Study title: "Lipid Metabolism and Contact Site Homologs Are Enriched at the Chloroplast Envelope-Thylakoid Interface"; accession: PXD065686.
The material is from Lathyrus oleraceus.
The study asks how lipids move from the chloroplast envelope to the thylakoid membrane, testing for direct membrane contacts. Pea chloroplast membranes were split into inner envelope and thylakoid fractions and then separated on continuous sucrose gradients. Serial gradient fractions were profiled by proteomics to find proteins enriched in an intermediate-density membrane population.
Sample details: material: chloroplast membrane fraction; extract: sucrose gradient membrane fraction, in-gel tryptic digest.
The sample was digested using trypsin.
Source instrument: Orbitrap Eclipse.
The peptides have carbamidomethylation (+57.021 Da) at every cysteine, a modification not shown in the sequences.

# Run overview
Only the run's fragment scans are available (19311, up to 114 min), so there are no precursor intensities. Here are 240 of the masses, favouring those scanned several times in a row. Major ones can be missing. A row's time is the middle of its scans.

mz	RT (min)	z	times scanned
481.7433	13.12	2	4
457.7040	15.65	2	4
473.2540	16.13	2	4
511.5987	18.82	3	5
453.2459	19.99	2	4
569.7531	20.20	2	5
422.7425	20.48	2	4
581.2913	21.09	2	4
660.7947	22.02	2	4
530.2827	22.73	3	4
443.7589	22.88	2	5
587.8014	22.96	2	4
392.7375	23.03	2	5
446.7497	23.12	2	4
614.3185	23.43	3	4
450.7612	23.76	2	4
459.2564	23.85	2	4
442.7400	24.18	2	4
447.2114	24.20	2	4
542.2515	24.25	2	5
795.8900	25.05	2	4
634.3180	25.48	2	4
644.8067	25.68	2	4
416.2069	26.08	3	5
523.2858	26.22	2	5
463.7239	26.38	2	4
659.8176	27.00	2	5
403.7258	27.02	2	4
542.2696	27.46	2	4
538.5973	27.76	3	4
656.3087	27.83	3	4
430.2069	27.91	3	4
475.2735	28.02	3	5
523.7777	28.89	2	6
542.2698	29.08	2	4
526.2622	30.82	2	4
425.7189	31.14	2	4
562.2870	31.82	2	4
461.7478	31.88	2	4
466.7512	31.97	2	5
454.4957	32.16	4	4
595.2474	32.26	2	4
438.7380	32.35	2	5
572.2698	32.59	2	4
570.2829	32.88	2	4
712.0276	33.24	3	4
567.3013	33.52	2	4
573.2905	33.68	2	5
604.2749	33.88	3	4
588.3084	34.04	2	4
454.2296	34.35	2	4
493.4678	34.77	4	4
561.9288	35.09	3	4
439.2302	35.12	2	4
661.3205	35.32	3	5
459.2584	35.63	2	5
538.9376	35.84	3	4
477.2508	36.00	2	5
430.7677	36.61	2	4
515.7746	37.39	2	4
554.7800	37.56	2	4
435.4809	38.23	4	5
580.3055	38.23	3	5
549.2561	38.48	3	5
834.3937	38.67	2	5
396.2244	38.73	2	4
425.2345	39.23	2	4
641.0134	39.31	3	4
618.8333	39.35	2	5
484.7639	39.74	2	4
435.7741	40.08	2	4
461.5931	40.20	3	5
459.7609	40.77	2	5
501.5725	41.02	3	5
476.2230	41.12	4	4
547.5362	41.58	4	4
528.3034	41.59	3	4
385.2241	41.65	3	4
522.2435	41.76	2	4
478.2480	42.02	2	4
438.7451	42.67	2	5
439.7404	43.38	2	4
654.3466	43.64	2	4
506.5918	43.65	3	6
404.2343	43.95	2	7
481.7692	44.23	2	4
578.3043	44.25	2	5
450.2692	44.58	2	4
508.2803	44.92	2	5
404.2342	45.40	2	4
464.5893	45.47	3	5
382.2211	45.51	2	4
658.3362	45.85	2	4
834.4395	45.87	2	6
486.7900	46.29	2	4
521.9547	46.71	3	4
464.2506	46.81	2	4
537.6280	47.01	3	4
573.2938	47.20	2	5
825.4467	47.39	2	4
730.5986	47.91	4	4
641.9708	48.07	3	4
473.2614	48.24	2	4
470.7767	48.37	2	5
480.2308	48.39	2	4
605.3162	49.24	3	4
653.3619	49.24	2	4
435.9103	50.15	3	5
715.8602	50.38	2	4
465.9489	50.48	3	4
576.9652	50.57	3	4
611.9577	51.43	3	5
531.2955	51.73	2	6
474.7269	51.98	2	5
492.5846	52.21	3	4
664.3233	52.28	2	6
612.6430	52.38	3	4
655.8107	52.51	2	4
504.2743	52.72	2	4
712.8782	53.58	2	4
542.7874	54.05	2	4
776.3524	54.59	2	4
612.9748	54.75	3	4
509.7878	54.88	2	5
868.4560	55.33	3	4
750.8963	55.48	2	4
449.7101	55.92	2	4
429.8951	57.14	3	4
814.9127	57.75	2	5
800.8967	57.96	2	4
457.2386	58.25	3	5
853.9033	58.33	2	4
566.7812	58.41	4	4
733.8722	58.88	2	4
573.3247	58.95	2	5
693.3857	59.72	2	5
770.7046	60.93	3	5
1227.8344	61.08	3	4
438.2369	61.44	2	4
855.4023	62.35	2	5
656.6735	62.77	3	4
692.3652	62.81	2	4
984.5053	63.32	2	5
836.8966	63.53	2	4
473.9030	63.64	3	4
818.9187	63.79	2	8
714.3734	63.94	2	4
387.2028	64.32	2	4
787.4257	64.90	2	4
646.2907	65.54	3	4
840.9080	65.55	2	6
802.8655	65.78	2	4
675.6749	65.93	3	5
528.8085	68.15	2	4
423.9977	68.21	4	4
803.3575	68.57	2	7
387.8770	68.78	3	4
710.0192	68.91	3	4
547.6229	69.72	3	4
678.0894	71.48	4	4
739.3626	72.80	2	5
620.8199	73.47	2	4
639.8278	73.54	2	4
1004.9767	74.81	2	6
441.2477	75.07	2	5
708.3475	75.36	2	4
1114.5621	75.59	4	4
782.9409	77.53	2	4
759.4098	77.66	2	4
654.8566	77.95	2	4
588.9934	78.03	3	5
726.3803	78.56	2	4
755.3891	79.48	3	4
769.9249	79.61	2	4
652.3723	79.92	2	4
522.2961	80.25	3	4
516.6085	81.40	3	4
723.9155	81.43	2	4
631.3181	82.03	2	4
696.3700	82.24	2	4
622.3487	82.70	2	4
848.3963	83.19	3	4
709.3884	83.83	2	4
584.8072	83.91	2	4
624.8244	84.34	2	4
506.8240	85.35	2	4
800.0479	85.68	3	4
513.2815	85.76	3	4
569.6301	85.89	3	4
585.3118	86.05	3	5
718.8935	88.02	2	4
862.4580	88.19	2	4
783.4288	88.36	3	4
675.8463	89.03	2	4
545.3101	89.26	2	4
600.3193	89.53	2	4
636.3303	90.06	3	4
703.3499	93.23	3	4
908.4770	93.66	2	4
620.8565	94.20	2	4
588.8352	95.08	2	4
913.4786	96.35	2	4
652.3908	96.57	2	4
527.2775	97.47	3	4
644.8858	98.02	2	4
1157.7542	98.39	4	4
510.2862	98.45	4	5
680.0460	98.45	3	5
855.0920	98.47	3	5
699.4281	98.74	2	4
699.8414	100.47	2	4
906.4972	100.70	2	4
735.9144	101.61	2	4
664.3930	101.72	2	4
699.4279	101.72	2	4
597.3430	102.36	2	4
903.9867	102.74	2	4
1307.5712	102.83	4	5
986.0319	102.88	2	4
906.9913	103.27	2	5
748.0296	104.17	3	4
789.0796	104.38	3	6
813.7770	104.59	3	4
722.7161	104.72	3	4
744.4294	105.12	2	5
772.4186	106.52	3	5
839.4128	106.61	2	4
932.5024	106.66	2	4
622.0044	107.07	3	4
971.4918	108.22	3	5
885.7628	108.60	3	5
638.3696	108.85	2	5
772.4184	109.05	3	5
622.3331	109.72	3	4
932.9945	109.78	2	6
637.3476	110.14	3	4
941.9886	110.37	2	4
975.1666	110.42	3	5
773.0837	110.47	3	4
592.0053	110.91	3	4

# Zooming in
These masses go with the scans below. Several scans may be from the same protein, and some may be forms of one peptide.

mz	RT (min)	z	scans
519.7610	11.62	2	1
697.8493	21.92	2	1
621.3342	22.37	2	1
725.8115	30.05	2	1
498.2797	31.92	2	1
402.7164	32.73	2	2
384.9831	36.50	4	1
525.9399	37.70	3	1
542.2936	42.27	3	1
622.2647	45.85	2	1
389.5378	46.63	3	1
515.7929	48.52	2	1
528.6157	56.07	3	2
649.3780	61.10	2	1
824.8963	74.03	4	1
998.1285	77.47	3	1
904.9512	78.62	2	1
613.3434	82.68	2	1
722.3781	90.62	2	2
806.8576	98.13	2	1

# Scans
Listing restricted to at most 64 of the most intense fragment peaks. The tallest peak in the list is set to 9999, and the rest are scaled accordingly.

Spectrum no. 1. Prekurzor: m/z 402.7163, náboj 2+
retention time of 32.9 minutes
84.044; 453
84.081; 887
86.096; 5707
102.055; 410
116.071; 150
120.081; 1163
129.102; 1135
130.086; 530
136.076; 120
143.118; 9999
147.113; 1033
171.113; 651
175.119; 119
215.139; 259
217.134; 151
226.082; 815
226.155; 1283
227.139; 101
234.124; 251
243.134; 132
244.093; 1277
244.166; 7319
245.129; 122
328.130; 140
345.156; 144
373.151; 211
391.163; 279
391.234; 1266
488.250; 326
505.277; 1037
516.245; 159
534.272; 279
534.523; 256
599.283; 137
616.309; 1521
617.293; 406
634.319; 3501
Ion assignments:
  147.11 y1 +K
  244.17 y2 +P
  391.23 y3 +F
  505.28 y4 +N
  634.32 y5 +E
  171.11 b2 +GL
  129.10 y1-H2O
  130.09 y1-NH3
  226.16 y2-H2O
  227.14 y2-NH3
  488.25 y4-NH3
  616.31 y5-H2O
  617.29 y5-NH3
  143.12 a2
  215.14 int LE-CO
  217.13 int FP-CO
  226.08 int EN-H2O
  243.13 int LE
  244.09 int EN
  245.13 int FP
  373.15 int ENF-H2O
  391.16 int ENF
  84.04 immonium E-H2O
  84.08 immonium K-NH3
  86.10 immonium L/I
  102.06 immonium E
  120.08 immonium F
Proposed peptides:
1. GLENFPK (prob. 99%)

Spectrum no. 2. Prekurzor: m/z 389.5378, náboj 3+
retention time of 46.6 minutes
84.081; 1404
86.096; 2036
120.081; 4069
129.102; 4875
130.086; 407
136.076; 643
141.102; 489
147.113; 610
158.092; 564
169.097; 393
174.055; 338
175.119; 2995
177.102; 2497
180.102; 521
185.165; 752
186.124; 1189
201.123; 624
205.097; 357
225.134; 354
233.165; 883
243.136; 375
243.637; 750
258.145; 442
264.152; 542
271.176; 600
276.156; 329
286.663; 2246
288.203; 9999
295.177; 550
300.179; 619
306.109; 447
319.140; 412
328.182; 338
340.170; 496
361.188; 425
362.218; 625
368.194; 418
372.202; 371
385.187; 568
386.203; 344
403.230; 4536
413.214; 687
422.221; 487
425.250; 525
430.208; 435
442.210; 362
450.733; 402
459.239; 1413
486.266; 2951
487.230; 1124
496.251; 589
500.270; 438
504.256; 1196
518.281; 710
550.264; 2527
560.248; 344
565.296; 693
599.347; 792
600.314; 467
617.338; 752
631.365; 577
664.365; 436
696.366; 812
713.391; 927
Ion assignments:
  175.12 y1 +R
  288.20 y2 +L
  403.23 y3 +D
  550.26 y4 +M(+15.99)
  186.12 b2 +GK
  504.26 b5 +GFN
  617.34 b6 +L
  158.09 y1-NH3
  271.18 y2-NH3
  386.20 y3-NH3
  486.27 y4-CH4SO
  599.35 y5-CH4SO
  713.39 y6-CH4SO
  169.10 b2-NH3
  225.13 b3-H2O
  372.20 b4-H2O
  487.23 b5-NH3
  600.31 b6-NH3
  177.10 int GF-CO
  205.10 int GF
  319.14 int GFN
  84.08 immonium K-NH3
  86.10 immonium L/I
  120.08 immonium F
Proposed peptides:
1. GKGFNLM(+15.99)DLR (prob. 98%)

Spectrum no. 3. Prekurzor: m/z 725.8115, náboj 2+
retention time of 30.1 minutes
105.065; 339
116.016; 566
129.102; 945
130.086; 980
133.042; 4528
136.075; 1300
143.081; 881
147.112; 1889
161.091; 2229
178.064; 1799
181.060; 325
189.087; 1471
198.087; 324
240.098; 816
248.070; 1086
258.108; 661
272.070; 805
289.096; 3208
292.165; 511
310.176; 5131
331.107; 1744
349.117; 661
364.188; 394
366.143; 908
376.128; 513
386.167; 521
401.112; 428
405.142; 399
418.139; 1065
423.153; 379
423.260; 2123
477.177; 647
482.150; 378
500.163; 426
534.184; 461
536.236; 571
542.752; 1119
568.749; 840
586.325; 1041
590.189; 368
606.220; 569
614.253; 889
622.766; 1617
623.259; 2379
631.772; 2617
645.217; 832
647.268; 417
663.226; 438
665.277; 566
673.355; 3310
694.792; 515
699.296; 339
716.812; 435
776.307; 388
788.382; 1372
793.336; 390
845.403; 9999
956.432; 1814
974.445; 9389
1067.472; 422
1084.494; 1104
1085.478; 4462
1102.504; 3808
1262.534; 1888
Ion assignments:
  147.11 y1 +K
  310.18 y2 +Y
  423.26 y3 +L
  586.33 y4 +Y
  673.36 y5 +S
  788.38 y6 +D
  845.40 y7 +G
  974.45 y8 +E
  1102.50 y9 +Q
  1262.53 y10 +C
  631.77 y10²⁺
  189.09 b2 +TS
  349.12 b3 +C
  477.18 b4 +Q
  606.22 b5 +E
  129.10 y1-H2O
  130.09 y1-NH3
  292.17 y2-H2O
  956.43 y8-H2O
  1084.49 y9-H2O
  1085.48 y9-NH3
  542.75 y9-H2O²⁺
  622.77 y10-H2O²⁺
  623.26 y10-NH3²⁺
  331.11 b3-H2O
  161.09 a2
  716.81 precursor-H2O²⁺
  240.10 int QE-H2O
  248.07 int SC
  258.11 int QE
  289.10 int CQ
  364.19 int SYL
  376.13 int SCQ
  418.14 int CQE
  423.15 int GDSY
  133.04 immonium C(cam)
  136.08 immonium Y
Proposed peptides:
1. TSCQEGDSYLYK (prob. 99%)

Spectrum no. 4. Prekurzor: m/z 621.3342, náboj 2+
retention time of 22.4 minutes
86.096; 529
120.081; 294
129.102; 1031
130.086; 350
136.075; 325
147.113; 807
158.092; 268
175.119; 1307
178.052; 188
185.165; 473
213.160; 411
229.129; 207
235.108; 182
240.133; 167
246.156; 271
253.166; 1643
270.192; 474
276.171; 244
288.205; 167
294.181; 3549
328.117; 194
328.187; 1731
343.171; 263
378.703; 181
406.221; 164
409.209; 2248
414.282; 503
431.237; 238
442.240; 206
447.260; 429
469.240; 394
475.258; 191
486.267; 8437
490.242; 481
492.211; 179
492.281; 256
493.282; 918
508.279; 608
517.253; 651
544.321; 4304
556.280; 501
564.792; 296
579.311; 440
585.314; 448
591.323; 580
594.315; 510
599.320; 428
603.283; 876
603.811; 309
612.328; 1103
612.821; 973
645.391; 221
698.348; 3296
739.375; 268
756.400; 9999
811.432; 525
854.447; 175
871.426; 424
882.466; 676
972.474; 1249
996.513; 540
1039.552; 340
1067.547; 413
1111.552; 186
Ion assignments:
  175.12 y1 +R
  246.16 y2 +A
  431.24 y4 +AN
  544.32 y5 +L
  756.40 y7 +PD
  378.70 y7²⁺
  871.43 y8 +D
  972.47 y9 +T
  564.79 y10²⁺ +R
  270.19 b2 +IR
  486.27 b4 +TD
  698.35 b6 +PD
  811.43 b7 +L
  406.22 b7²⁺
  882.47 b8 +A
  996.51 b9 +N
  1067.55 b10 +A
  158.09 y1-NH3
  229.13 y2-NH3
  343.17 y3-NH3
  739.38 y7-NH3
  1111.55 y10-NH3
  556.28 y10-NH3²⁺
  253.17 b2-NH3
  469.24 b4-NH3
  490.24 b9-NH3²⁺
  1039.55 a10
  612.33 precursor-H2O²⁺
  612.82 precursor-NH3²⁺
  86.10 immonium L/I
Proposed peptides:
1. IRTDPDLANAR (prob. 99%)

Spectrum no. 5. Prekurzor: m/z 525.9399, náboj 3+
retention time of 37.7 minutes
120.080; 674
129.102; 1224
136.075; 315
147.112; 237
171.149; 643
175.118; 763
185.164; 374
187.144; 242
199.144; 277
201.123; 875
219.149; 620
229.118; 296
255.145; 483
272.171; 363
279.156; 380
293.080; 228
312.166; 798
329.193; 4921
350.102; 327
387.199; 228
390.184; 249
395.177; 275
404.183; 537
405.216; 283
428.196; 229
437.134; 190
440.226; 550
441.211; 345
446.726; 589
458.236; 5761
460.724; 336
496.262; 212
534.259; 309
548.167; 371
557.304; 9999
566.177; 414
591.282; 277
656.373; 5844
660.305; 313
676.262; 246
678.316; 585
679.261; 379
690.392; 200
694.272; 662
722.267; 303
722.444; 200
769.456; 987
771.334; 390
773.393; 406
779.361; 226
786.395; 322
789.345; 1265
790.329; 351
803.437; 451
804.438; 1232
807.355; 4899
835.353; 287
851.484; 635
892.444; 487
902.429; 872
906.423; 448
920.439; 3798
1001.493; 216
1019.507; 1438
Ion assignments:
  175.12 y1 +R
  272.17 y2 +P
  329.19 y3 +G
  458.24 y4 +E
  557.30 y5 +V
  279.16 y5²⁺
  656.37 y6 +V
  769.46 y7 +I
  405.22 b3 +LKM(+31.99)
  534.26 b4 +E
  591.28 b5 +G
  678.32 b6 +S
  807.36 b7 +E
  404.18 b7²⁺
  920.44 b8 +I
  460.72 b8²⁺
  1019.51 b9 +V
  255.15 y2-NH3
  312.17 y3-NH3
  440.23 y4-H2O
  441.21 y4-NH3
  660.31 b6-H2O
  789.35 b7-H2O
  790.33 b7-NH3
  395.18 b7-H2O²⁺
  902.43 b8-H2O
  1001.49 b9-H2O
  779.36 a7
  892.44 a8
  171.15 int VV-CO
  199.14 int VV
  201.12 int VE-CO
  229.12 int VE
  293.08 int M(+31.99)E
  350.10 int M(+31.99)EG
  437.13 int M(+31.99)EGS
Proposed peptides:
1. LKM(+31.99)EGSEIVVEGPR (prob. 85%)

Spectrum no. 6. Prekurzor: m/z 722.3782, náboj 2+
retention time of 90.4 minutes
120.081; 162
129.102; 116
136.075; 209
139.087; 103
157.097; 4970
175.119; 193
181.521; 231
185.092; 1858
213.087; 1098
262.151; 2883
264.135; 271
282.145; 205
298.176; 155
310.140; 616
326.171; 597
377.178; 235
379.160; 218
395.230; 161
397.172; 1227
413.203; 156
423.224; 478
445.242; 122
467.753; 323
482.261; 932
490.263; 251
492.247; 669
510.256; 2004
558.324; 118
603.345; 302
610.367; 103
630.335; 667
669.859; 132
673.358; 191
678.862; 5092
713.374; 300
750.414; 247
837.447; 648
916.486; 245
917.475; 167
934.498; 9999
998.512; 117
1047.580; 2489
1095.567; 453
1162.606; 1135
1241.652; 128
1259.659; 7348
Ion assignments:
  175.12 y1 +R
  262.15 y2 +S
  377.18 y3 +D
  490.26 y4 +L
  603.35 y5 +L
  750.41 y6 +F
  837.45 y7 +S
  934.50 y8 +P
  467.75 y8²⁺
  1047.58 y9 +L
  1162.61 y10 +D
  1259.66 y11 +P
  630.34 y11²⁺
  678.86 y12²⁺ +P
  185.09 b2 +SP
  282.15 b3 +P
  397.17 b4 +D
  510.26 b5 +L
  916.49 y8-H2O
  917.48 y8-NH3
  1241.65 y11-H2O
  669.86 y12-H2O²⁺
  264.14 b3-H2O
  379.16 b4-H2O
  492.25 b5-H2O
  157.10 a2
  482.26 a5
  713.37 precursor-H2O²⁺
  213.09 int PD
  298.18 int LPS
  310.14 int PPD
  326.17 int PDL
  413.20 int DLPS
  423.22 int PPDL
  445.24 int LPSF
  673.36 int PSFLLD
  120.08 immonium F
Proposed peptides:
1. SPPDLPSFLLDSR (prob. 99%)

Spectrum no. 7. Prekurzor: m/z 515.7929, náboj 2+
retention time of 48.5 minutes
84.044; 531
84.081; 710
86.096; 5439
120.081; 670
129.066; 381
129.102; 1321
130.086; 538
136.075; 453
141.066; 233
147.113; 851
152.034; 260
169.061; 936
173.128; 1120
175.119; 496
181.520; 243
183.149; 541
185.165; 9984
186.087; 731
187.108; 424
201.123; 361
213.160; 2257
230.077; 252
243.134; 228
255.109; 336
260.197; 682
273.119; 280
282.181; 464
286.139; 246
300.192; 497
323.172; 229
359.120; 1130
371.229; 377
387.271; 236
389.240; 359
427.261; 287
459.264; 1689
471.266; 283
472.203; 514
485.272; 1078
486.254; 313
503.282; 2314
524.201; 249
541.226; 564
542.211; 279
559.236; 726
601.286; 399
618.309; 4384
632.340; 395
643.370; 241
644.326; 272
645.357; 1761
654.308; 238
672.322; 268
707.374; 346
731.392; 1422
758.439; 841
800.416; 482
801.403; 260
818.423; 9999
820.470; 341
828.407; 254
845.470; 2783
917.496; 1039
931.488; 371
Ion assignments:
  147.11 y1 +K
  260.20 y2 +I
  389.24 y3 +E
  503.28 y4 +N
  618.31 y5 +N(+0.98)
  731.39 y6 +L
  818.42 y7 +S
  917.50 y8 +V
  213.16 b2 +LV
  300.19 b3 +S
  129.10 y1-H2O
  130.09 y1-NH3
  371.23 y3-H2O
  485.27 y4-H2O
  486.25 y4-NH3
  601.29 y5-NH3
  800.42 y7-H2O
  801.40 y7-NH3
  282.18 b3-H2O
  185.17 a2
  173.13 int SL-CO
  187.11 int VS
  201.12 int SL
  230.08 int N(+0.98)N
  243.13 int EI
  359.12 int N(+0.98)NE
  472.20 int LN(+0.98)NE
  84.04 immonium E-H2O
  84.08 immonium K-NH3
  86.10 immonium L/I
Proposed peptides:
1. LVSLN(+0.98)NEIK (prob. 99%)

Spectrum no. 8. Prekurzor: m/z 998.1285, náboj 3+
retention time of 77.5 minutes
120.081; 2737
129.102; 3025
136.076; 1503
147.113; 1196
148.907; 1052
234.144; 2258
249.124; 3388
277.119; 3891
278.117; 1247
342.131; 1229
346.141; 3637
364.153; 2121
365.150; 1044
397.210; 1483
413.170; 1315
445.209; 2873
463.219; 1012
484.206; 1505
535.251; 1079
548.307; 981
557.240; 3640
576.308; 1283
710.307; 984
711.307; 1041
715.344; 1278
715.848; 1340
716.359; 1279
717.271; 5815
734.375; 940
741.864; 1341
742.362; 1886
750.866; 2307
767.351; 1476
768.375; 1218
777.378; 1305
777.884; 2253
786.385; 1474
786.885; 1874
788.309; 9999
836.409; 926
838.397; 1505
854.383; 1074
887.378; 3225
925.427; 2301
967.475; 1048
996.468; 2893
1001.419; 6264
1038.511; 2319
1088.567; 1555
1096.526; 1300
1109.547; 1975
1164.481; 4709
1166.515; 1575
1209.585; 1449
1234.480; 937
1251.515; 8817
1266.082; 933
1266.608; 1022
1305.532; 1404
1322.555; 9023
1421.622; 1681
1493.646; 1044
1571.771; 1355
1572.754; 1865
Ion assignments:
  147.11 y1 +K
  234.14 y2 +S
  397.21 y3 +Y
  557.24 y4 +C
  717.27 y5 +C
  788.31 y6 +A
  887.38 y7 +V
  1001.42 y8 +N
  1164.48 y9 +Y
  1251.52 y10 +S
  1322.56 y11 +A
  1421.62 y12 +V
  711.31 y12²⁺
  277.12 b2 +FE
  364.15 b3 +S
  463.22 b4 +V
  576.31 b5 +L
  734.38 b7 +GT
  1088.57 b10 +KPE
  715.34 b13²⁺ +PDE
  750.87 b14²⁺ +A
  1571.77 b15 +A
  786.39 b15²⁺
  129.10 y1-H2O
  1234.48 y10-NH3
  1305.53 y11-NH3
  346.14 b3-H2O
  445.21 b4-H2O
  716.36 b7-H2O
  741.86 b14-H2O²⁺
  777.38 b15-H2O²⁺
  249.12 a2
  548.31 a5
  342.13 int EPD
  413.17 int PDEA
  484.21 int PDEAA
  120.08 immonium F
  136.08 immonium Y
  715.85 b13²⁺+i
  742.36 b14-H2O²⁺+i
  777.88 b15-H2O²⁺+i
  786.89 b15²⁺+i
Proposed peptides:
1. FESVLGTKPEPDEAAVASYNVACCYSK (prob. 99%)

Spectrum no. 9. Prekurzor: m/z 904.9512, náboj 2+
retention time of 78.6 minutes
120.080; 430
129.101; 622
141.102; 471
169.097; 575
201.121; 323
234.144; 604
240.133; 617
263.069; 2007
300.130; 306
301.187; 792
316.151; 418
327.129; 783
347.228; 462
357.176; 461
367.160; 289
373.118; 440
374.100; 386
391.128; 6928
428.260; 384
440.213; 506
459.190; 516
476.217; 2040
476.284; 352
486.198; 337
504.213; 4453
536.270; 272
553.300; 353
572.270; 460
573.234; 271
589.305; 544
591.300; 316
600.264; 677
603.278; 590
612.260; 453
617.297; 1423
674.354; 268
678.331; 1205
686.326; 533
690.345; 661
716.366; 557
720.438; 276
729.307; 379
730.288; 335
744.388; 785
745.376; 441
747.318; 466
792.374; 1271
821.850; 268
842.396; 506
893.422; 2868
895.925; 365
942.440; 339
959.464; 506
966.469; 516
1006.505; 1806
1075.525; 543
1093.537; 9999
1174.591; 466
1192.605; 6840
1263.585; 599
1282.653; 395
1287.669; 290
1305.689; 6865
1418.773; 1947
Ion assignments:
  234.14 y2 +SK
  347.23 y3 +L
  591.30 y5 +DE
  678.33 y6 +S
  792.37 y7 +N
  893.42 y8 +T
  1006.51 y9 +L
  1093.54 y10 +S
  1192.61 y11 +V
  1305.69 y12 +L
  1418.77 y13 +I
  263.07 b2 +M(+15.99)D
  391.13 b3 +Q
  504.21 b4 +I
  617.30 b5 +L
  716.37 b6 +V
  129.10 y1-H2O
  1075.53 y10-H2O
  1174.59 y11-H2O
  1287.67 y12-H2O
  327.13 b3-CH4SO
  373.12 b3-H2O
  374.10 b3-NH3
  440.21 b4-CH4SO
  486.20 b4-H2O
  553.30 b5-CH4SO
  600.26 b5-NH3
  476.22 a4
  589.31 a5
  201.12 int SL
  357.18 int DQI
Proposed peptides:
1. M(+15.99)DQILVSLTNSDELSK (prob. 99%)

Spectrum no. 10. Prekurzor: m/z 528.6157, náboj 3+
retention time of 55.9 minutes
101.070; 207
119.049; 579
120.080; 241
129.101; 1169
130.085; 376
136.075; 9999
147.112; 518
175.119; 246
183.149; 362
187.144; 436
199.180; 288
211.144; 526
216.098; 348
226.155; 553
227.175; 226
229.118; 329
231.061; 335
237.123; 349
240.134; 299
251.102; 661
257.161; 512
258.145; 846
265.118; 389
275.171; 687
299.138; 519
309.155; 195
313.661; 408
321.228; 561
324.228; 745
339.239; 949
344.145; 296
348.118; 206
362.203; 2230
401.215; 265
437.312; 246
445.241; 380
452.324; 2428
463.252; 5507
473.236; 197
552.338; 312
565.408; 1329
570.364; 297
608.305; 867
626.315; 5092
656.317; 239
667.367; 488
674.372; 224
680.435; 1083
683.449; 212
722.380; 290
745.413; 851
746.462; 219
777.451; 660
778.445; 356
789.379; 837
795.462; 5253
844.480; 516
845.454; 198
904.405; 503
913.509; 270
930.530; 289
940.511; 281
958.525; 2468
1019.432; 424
Ion assignments:
  147.11 y1 +K
  275.17 y2 +Q
  362.20 y3 +S
  463.25 y4 +T
  626.32 y5 +Y
  313.66 y5²⁺
  789.38 y6 +Y
  904.41 y7 +D
  1019.43 y8 +D
  226.16 b2 +KP
  339.24 b3 +L
  452.32 b4 +L
  565.41 b5 +L
  680.44 b6 +D
  795.46 b7 +D
  958.53 b8 +Y
  129.10 y1-H2O
  130.09 y1-NH3
  257.16 y2-H2O
  258.15 y2-NH3
  445.24 y4-H2O
  608.31 y5-H2O
  321.23 b3-H2O
  777.45 b7-H2O
  940.51 b8-H2O
  930.53 a8
  183.15 int PL-CO
  199.18 int LL-CO
  211.14 int PL
  216.10 int SQ
  227.18 int LL
  229.12 int LD
  231.06 int DD
  237.12 int YT-CO
  265.12 int YT
  324.23 int PLL
  344.15 int LDD
  437.31 int PLLL
  552.34 int PLLLD
  667.37 int PLLLDD
  101.07 immonium Q
  136.08 immonium Y
Proposed peptides:
1. KPLLLDDYYTSQK (prob. 99%)

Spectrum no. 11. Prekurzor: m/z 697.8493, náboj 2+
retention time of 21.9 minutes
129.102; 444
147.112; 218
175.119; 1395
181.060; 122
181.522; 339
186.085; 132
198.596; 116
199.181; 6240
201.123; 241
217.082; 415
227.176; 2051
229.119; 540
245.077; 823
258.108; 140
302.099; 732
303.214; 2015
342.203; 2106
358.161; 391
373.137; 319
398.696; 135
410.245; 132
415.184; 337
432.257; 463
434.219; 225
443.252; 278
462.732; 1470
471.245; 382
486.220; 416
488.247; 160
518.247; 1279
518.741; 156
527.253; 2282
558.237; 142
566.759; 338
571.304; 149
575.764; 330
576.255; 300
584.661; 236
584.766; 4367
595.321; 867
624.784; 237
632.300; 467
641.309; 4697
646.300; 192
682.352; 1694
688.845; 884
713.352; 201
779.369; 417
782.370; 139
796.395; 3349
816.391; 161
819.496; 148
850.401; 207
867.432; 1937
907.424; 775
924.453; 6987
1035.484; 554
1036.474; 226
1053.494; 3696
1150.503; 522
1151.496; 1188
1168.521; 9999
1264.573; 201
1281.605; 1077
Ion assignments:
  175.12 y1 +R
  303.21 y2 +K
  432.26 y3 +E
  595.32 y4 +Y
  682.35 y5 +S
  796.40 y6 +N
  867.43 y7 +A
  434.22 y7²⁺
  924.45 y8 +G
  462.73 y8²⁺
  1053.49 y9 +E
  527.25 y9²⁺
  1168.52 y10 +D
  584.77 y10²⁺
  1281.61 y11 +L
  641.31 y11²⁺
  227.18 b2 +IL
  342.20 b3 +D
  471.25 b4 +E
  713.35 b7 +GAN
  779.37 y6-NH3
  850.40 y7-NH3
  907.42 y8-NH3
  1035.48 y9-H2O
  1036.47 y9-NH3
  518.25 y9-H2O²⁺
  518.74 y9-NH3²⁺
  1151.50 y10-NH3
  575.76 y10-H2O²⁺
  576.26 y10-NH3²⁺
  1264.57 y11-NH3
  632.30 y11-H2O²⁺
  782.37 b8-H2O
  199.18 a2
  443.25 a4
  688.85 precursor-H2O²⁺
  201.12 int LD-CO
  217.08 int DE-CO
  229.12 int LD
  245.08 int DE
  258.11 int EGA
  302.10 int DEG
  358.16 int LDE
  373.14 int DEGA
  415.18 int LDEG
Proposed peptides:
1. ILDEGANSYEKR (prob. 99%)

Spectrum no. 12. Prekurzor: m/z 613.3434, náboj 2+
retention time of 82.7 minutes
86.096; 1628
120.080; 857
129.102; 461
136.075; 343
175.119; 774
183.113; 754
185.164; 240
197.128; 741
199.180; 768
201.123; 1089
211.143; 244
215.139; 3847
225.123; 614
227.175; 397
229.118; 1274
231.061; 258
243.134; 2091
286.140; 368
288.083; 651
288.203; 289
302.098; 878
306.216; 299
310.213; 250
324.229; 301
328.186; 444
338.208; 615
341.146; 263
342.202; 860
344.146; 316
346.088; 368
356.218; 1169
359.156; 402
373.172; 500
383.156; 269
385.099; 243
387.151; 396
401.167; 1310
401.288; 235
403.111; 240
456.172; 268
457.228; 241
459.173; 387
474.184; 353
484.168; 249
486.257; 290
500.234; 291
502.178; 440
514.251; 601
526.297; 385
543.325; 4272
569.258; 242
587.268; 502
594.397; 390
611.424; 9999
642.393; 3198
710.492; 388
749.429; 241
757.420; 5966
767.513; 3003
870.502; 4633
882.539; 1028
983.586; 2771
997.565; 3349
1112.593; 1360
Ion assignments:
  175.12 y1 +R
  288.20 y2 +L
  401.29 y3 +L
  611.42 y5 +PL
  306.22 y5²⁺
  710.49 y6 +V
  767.51 y7 +G
  882.54 y8 +D
  997.57 y9 +N(+0.98)
  1112.59 y10 +D
  229.12 b2 +LD
  344.15 b3 +N(+0.98)
  459.17 b4 +D
  594.40 y5-NH3
  201.12 a2
  288.08 int N(+0.98)DG
  310.21 int VPL
  324.23 int PLL
  346.09 int DN(+0.98)D
  387.15 int N(+0.98)DGV
  403.11 int DN(+0.98)DG
  86.10 immonium L/I
Proposed peptides:
1. LDN(+0.98)DGVPLLLR (prob. 99%)

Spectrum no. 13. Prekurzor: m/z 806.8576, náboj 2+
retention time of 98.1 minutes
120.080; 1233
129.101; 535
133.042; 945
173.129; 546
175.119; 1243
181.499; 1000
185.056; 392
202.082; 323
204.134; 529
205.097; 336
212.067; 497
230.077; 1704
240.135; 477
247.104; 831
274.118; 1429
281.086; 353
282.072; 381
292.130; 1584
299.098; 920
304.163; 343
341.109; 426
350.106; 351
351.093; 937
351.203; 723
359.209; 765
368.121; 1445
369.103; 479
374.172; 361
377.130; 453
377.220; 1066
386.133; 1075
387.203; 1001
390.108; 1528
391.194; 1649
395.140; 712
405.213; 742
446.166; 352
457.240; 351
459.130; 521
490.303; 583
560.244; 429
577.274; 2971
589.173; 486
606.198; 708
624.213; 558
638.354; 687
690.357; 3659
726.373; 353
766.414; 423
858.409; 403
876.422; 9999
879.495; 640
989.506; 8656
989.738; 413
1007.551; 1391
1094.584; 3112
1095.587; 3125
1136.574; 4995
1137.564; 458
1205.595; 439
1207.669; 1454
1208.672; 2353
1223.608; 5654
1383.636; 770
Ion assignments:
  175.12 y1 +R
  304.16 y2 +E
  391.19 y3 +S
  577.27 y4 +W
  690.36 y5 +I
  876.42 y7 +AD
  989.51 y8 +L
  1136.57 y9 +F
  1223.61 y10 +S
  1383.64 y11 +C
  230.08 b2 +DN
  390.11 b3 +C
  624.21 b5 +SF
  374.17 y3-NH3
  560.24 y4-NH3
  858.41 y7-H2O
  1205.60 y10-H2O
  212.07 b2-H2O
  459.13 b4-H2O
  606.20 b5-H2O
  202.08 a2
  274.12 int WS
  377.13 int CSF-H2O
  387.20 int IWS
  395.14 int CSF
  120.08 immonium F
  133.04 immonium C(cam)
Proposed peptides:
1. DNCSFLADIWSER (prob. 99%)
Probably co-isolated: FGSIISGALQSSLFGK (2+), giving y2 204.13, b2 205.10, b3 292.13, y3 351.20, b4 405.21, y6 638.35, y7 766.41, y8 879.50, y10 1007.55, y11 1094.58, y12 1207.67

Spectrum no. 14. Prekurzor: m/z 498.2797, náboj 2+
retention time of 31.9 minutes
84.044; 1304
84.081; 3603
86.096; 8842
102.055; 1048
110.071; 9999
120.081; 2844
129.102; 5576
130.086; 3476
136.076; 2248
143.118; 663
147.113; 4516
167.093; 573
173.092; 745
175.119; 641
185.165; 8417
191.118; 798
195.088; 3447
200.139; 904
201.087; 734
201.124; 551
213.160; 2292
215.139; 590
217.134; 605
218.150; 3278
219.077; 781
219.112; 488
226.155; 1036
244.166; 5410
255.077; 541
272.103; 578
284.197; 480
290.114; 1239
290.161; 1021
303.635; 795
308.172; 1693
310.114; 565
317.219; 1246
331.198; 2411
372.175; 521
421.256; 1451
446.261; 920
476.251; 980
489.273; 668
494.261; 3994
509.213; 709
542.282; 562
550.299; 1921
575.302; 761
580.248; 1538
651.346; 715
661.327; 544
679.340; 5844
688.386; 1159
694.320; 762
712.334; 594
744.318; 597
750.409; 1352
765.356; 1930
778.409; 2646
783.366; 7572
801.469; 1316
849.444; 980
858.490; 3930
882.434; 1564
Ion assignments:
  147.11 y1 +K
  218.15 y2 +A
  317.22 y3 +V
  446.26 y4 +E
  575.30 y5 +E
  688.39 y6 +L
  801.47 y7 +L
  858.49 y8 +G
  195.09 b2 +HG
  308.17 b3 +L
  421.26 b4 +L
  550.30 b5 +E
  679.34 b6 +E
  778.41 b7 +V
  849.44 b8 +A
  129.10 y1-H2O
  130.09 y1-NH3
  200.14 y2-H2O
  201.12 y2-NH3
  290.16 b3-H2O
  661.33 b6-H2O
  167.09 a2
  651.35 a6
  750.41 a7
  489.27 precursor-H2O²⁺
  284.20 int GLL
  372.18 int LEE
  84.04 immonium E-H2O
  84.08 immonium K-NH3
  86.10 immonium L/I
  102.06 immonium E
  110.07 immonium H
Proposed peptides:
1. HGLLEEVAK (prob. 99%)

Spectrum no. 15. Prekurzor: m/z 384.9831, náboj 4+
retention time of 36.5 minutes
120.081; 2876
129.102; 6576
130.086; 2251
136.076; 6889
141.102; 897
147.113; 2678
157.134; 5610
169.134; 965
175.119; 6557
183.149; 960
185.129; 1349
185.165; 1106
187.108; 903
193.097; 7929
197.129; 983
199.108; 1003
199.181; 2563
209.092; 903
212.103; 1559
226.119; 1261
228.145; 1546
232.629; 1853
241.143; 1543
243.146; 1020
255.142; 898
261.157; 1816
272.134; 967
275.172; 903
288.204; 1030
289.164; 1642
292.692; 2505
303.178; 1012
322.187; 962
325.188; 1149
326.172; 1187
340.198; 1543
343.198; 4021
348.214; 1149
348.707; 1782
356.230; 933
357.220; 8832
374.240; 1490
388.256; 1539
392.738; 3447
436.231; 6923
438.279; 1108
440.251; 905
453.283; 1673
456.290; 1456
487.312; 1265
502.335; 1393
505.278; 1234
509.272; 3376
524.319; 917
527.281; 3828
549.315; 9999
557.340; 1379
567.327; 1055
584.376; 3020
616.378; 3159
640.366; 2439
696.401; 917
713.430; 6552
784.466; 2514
Ion assignments:
  147.11 y1 +K
  261.16 y2 +N
  374.24 y3 +L
  502.34 y4 +K
  616.38 y5 +N
  713.43 y6 +P
  357.22 y6²⁺
  784.47 y7 +A
  392.74 y7²⁺
  343.20 b3 +KVD
  440.25 b4 +P
  527.28 b5 +S
  640.37 b6 +L
  129.10 y1-H2O
  130.09 y1-NH3
  243.15 y2-H2O
  356.23 y3-H2O
  696.40 y6-NH3
  348.71 y6-NH3²⁺
  325.19 b3-H2O
  326.17 b3-NH3
  509.27 b5-H2O
  255.14 b5-H2O²⁺
  340.20 int PNK
  453.28 int PNKL
  567.33 int PNKLN
Proposed peptides:
1. KVDPSLIAPNKLNK (prob. 99%)

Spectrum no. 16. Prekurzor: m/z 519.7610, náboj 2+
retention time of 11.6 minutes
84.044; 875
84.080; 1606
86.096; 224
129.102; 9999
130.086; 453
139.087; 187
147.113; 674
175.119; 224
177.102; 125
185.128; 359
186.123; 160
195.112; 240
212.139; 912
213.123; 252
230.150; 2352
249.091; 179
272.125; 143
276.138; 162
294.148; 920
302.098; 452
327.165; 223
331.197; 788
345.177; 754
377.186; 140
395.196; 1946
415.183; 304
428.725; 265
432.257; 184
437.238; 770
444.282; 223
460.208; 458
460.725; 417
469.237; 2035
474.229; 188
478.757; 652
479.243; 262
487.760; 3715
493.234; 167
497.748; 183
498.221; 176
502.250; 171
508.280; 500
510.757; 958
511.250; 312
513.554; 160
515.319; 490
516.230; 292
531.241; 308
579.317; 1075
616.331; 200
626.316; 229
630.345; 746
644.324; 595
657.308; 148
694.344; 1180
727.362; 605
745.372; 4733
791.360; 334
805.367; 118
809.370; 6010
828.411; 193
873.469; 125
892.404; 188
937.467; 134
Ion assignments:
  147.11 y1 +K
  294.15 y2 +M(+15.99)
  395.20 y3 +T
  508.28 y4 +I
  579.32 y5 +A
  694.34 y6 +D
  809.37 y7 +D
  937.47 y8 +K
  469.24 y8²⁺
  230.15 b2 +TK
  345.18 b3 +D
  460.21 b4 +D
  531.24 b5 +A
  644.32 b6 +I
  745.37 b7 +T
  892.40 b8 +M(+15.99)
  129.10 y1-H2O
  130.09 y1-NH3
  276.14 y2-H2O
  331.20 y3-CH4SO
  377.19 y3-H2O
  444.28 y4-CH4SO
  515.32 y5-CH4SO
  630.35 y6-CH4SO
  791.36 y7-H2O
  873.47 y8-CH4SO
  437.24 y8-CH4SO²⁺
  460.73 y8-NH3²⁺
  212.14 b2-H2O
  213.12 b2-NH3
  327.17 b3-H2O
  626.32 b6-H2O
  727.36 b7-H2O
  828.41 b8-CH4SO
  616.33 a6
  487.76 precursor-CH4SO²⁺
  510.76 precursor-H2O²⁺
  511.25 precursor-NH3²⁺
  185.13 int AI
  249.09 int TM(+15.99)
  302.10 int DDA
  415.18 int DDAI
  84.08 immonium K-NH3
  86.10 immonium L/I
Proposed peptides:
1. TKDDAITM(+15.99)K (prob. 99%)

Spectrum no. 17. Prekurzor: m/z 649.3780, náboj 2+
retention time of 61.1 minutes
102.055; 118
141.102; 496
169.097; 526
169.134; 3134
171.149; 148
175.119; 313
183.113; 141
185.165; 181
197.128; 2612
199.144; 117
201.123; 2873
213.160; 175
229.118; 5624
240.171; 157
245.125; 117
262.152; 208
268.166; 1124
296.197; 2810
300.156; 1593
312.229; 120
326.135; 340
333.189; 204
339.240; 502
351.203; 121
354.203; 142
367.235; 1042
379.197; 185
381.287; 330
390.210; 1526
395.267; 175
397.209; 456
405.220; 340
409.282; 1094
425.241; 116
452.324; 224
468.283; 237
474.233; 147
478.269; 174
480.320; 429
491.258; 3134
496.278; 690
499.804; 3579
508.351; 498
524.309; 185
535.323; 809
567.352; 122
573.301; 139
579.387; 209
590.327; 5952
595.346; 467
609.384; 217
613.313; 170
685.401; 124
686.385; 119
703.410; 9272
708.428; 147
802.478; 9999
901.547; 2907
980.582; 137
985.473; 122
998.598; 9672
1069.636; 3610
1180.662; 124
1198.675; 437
Ion assignments:
  175.12 y1 +R
  262.15 y2 +S
  333.19 y3 +A
  390.21 y4 +G
  491.26 y5 +T
  590.33 y6 +V
  703.41 y7 +I
  802.48 y8 +V
  901.55 y9 +V
  998.60 y10 +P
  499.80 y10²⁺
  1069.64 y11 +A
  535.32 y11²⁺
  1198.68 y12 +E
  229.12 b2 +VE
  300.16 b3 +A
  397.21 b4 +P
  496.28 b5 +V
  595.35 b6 +V
  708.43 b7 +I
  245.13 y2-NH3
  474.23 y5-NH3
  573.30 y6-NH3
  685.40 y7-H2O
  686.39 y7-NH3
  980.58 y10-H2O
  1180.66 y12-H2O
  379.20 b4-H2O
  478.27 b5-H2O
  201.12 a2
  468.28 a5
  567.35 a6
  141.10 int AP-CO
  169.10 int AP
  169.13 int PV-CO
  171.15 int VV-CO
  185.17 int VI-CO
  197.13 int PV
  199.14 int VV
  213.16 int VI
  268.17 int APV
  296.20 int PVV
  312.23 int VVI
  367.24 int APVV
  409.28 int PVVI
  508.35 int PVVIV
  102.06 immonium E
Proposed peptides:
1. VEAPVVIVTGASR (prob. 99%)

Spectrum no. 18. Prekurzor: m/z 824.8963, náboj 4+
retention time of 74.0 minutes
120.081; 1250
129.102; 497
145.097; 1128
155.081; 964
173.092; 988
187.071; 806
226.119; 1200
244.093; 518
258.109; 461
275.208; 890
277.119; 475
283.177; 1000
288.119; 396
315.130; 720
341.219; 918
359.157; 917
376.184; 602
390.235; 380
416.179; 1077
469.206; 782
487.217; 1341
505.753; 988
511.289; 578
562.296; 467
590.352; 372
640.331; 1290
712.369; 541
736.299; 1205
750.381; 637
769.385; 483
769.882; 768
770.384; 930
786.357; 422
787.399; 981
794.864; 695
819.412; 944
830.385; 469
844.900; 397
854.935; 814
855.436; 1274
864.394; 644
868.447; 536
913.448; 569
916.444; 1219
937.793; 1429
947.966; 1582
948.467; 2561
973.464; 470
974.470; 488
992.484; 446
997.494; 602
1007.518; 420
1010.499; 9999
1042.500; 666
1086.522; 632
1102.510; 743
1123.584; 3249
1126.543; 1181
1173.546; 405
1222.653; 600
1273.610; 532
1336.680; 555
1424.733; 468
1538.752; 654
Ion assignments:
  275.21 y2 +KK
  390.24 y3 +D
  590.35 y5 +SI
  750.38 y6 +C
  913.45 y7 +Y
  1010.50 y8 +P
  505.75 y8²⁺
  1123.58 y9 +L
  562.30 y9²⁺
  1222.65 y10 +V
  712.37 y12²⁺ +SN
  1538.75 y13 +D
  769.88 y13²⁺
  819.41 y14²⁺ +V
  854.94 y15²⁺ +A
  947.97 y17²⁺ +GE
  173.09 b2 +AT
  359.16 b4 +AD
  487.22 b5 +Q
  769.39 b8 +PGK
  868.45 b9 +V
  997.49 b10 +E
  1126.54 b11 +E
  1273.61 b12 +F
  794.86 b15²⁺ +EGE
  830.39 b16²⁺ +A
  129.10 y1-H2O
  992.48 y8-H2O
  155.08 b2-H2O
  226.12 b3-H2O
  469.21 b5-H2O
  145.10 a2
  187.07 int AD
  244.09 int DQ
  258.11 int GEA
  277.12 int EF
  283.18 int PGK
  288.12 int TAD
  315.13 int ADQ
  416.18 int TADQ
  511.29 int PGKVE
  640.33 int PGKVEE
  736.30 int PYCSID
  120.08 immonium F
  770.38 y13²⁺+i
  855.44 y15²⁺+i
  948.47 y17²⁺+i
Proposed peptides:
1. ATADQPGKVEEFEGEAVDSNVLPYCSIDKK (prob. 99%)

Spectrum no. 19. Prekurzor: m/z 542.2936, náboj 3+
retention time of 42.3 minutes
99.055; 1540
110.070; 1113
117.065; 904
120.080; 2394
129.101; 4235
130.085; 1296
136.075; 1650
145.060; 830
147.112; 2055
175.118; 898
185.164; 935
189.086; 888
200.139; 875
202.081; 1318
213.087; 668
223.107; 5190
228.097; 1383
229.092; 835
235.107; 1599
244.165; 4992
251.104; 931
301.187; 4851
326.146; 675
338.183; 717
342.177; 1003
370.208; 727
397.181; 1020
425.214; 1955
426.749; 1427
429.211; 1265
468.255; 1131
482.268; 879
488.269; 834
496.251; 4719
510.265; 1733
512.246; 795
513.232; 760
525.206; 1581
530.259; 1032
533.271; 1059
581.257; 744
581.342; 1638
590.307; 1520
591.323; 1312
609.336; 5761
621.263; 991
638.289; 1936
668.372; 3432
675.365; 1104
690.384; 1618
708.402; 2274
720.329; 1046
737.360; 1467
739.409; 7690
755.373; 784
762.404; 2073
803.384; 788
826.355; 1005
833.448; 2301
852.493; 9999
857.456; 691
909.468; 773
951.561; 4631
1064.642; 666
Ion assignments:
  147.11 y1 +K
  244.17 y2 +P
  581.34 y5 +THV
  668.37 y6 +S
  739.41 y7 +A
  370.21 y7²⁺
  852.49 y8 +I
  426.75 y8²⁺
  951.56 y9 +V
  1064.64 y10 +L
  690.38 y13²⁺ +SNN
  145.06 b2 +GS
  129.10 y1-H2O
  130.09 y1-NH3
  228.10 b3-H2O
  755.37 b8-H2O
  117.07 a2
  326.15 int STH
  338.18 int THV
  342.18 int NNL
  397.18 int ASTH
  425.21 int STHV
  429.21 int SNNL
  110.07 immonium H
Proposed peptides:
1. GSTSNNLVIASTHVPK (prob. 99%)

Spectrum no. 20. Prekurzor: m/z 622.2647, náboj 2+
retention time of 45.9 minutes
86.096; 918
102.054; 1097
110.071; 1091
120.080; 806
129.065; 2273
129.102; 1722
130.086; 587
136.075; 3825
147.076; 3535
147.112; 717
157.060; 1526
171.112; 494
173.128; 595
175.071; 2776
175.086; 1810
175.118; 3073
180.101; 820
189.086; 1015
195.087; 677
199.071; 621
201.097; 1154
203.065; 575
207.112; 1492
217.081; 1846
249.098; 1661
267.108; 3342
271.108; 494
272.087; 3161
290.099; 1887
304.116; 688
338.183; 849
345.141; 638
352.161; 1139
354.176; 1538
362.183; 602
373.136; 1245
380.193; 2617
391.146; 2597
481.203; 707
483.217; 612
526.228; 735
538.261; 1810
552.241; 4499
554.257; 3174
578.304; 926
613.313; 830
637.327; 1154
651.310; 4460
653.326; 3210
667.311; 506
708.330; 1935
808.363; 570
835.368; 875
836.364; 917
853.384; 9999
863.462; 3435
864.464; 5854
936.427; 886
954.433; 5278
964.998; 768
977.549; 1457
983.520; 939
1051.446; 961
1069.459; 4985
Ion assignments:
  175.12 y1 +R
  338.18 y2 +Y
  538.26 y4 +AE
  667.31 y5 +E
  853.38 y6 +W
  954.43 y7 +T
  1069.46 y8 +D
  175.07 b2 +SS
  290.10 b3 +D
  391.15 b4 +T
  835.37 y6-H2O
  836.36 y6-NH3
  936.43 y7-H2O
  1051.45 y8-H2O
  526.23 y8-H2O²⁺
  157.06 b2-H2O
  272.09 b3-H2O
  373.14 b4-H2O
  147.08 a2
  189.09 int DT-CO
  199.07 int DT-H2O
  203.07 int SD
  217.08 int DT
  304.12 int SDT
  102.05 immonium E
  136.08 immonium Y
Proposed peptides:
1. SSDTWEAEYR (prob. 75%)

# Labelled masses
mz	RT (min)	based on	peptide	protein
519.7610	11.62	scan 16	TKDDAITM(+15.99)K	Uncharacterized protein (A0A9D5BIE5)
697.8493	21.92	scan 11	ILDEGANSYEKR	ATP-dependent Clp protease proteolytic subunit (A0A9D5AAQ2)
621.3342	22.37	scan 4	IRTDPDLANAR	Uroporphyrin-III C-methyltransferase (A0A9D4VL64)
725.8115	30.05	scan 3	TSCQEGDSYLYK	ycf2
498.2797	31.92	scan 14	HGLLEEVAK	HEMB
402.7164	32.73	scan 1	GLENFPK	ycf2
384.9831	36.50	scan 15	KVDPSLIAPNKLNK	ycf2
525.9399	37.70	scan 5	LKM(+31.99)EGSEIVVEGPR	PGR5-like protein 1A (A0A9D4XBN5)
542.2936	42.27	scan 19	GSTSNNLVIASTHVPK	ycf2
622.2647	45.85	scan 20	SSDTWEAEYR (uncertain)	-
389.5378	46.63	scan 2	GKGFNLM(+15.99)DLR	ycf2
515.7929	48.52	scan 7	LVSLN(+0.98)NEIK	ycf2
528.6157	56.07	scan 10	KPLLLDDYYTSQK	a variant or close relative of ycf2
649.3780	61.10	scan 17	VEAPVVIVTGASR	3-oxoacyl-[acyl-carrier-protein] reductase (A0A9D5AFT2)
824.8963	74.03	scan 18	ATADQPGKVEEFEGEAVDSNVLPYCSIDKK	PGR5-like protein 1A (A0A9D4XBN5)
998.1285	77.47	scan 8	FESVLGTKPEPDEAAVASYNVACCYSK	Uroporphyrin-III C-methyltransferase (A0A9D4VL64)
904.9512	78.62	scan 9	M(+15.99)DQILVSLTNSDELSK	ycf2
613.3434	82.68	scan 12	LDN(+0.98)DGVPLLLR	ycf2
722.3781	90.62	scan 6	SPPDLPSFLLDSR	ATP-dependent Clp protease proteolytic subunit (A0A9D5AAQ2)
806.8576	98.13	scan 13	DNCSFLADIWSER	ycf2

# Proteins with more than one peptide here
- Scans 1, 2, 3, 7, 9, 10, 12, 13, 15 and 19: 10 peptides of Protein Ycf2 (ycf2, D5MAH4) or of its close relatives.
- Scans 4 and 8: 2 peptides of Uroporphyrin-III C-methyltransferase (KIW84_071672, A0A9D4VL64). These scans cover residues 277-303 and 328-338 of its 373 residues.
- Scans 5 and 18: 2 peptides of PGR5-like protein 1A (KIW84_042086, A0A9D4XBN5). These scans cover residues 91-120 and 202-215 of its 356 residues.
- Scans 6 and 11: 2 peptides of ATP-dependent Clp protease proteolytic subunit (KIW84_065795, A0A9D5AAQ2). These scans cover residues 148-160 and 331-342 of its 368 residues.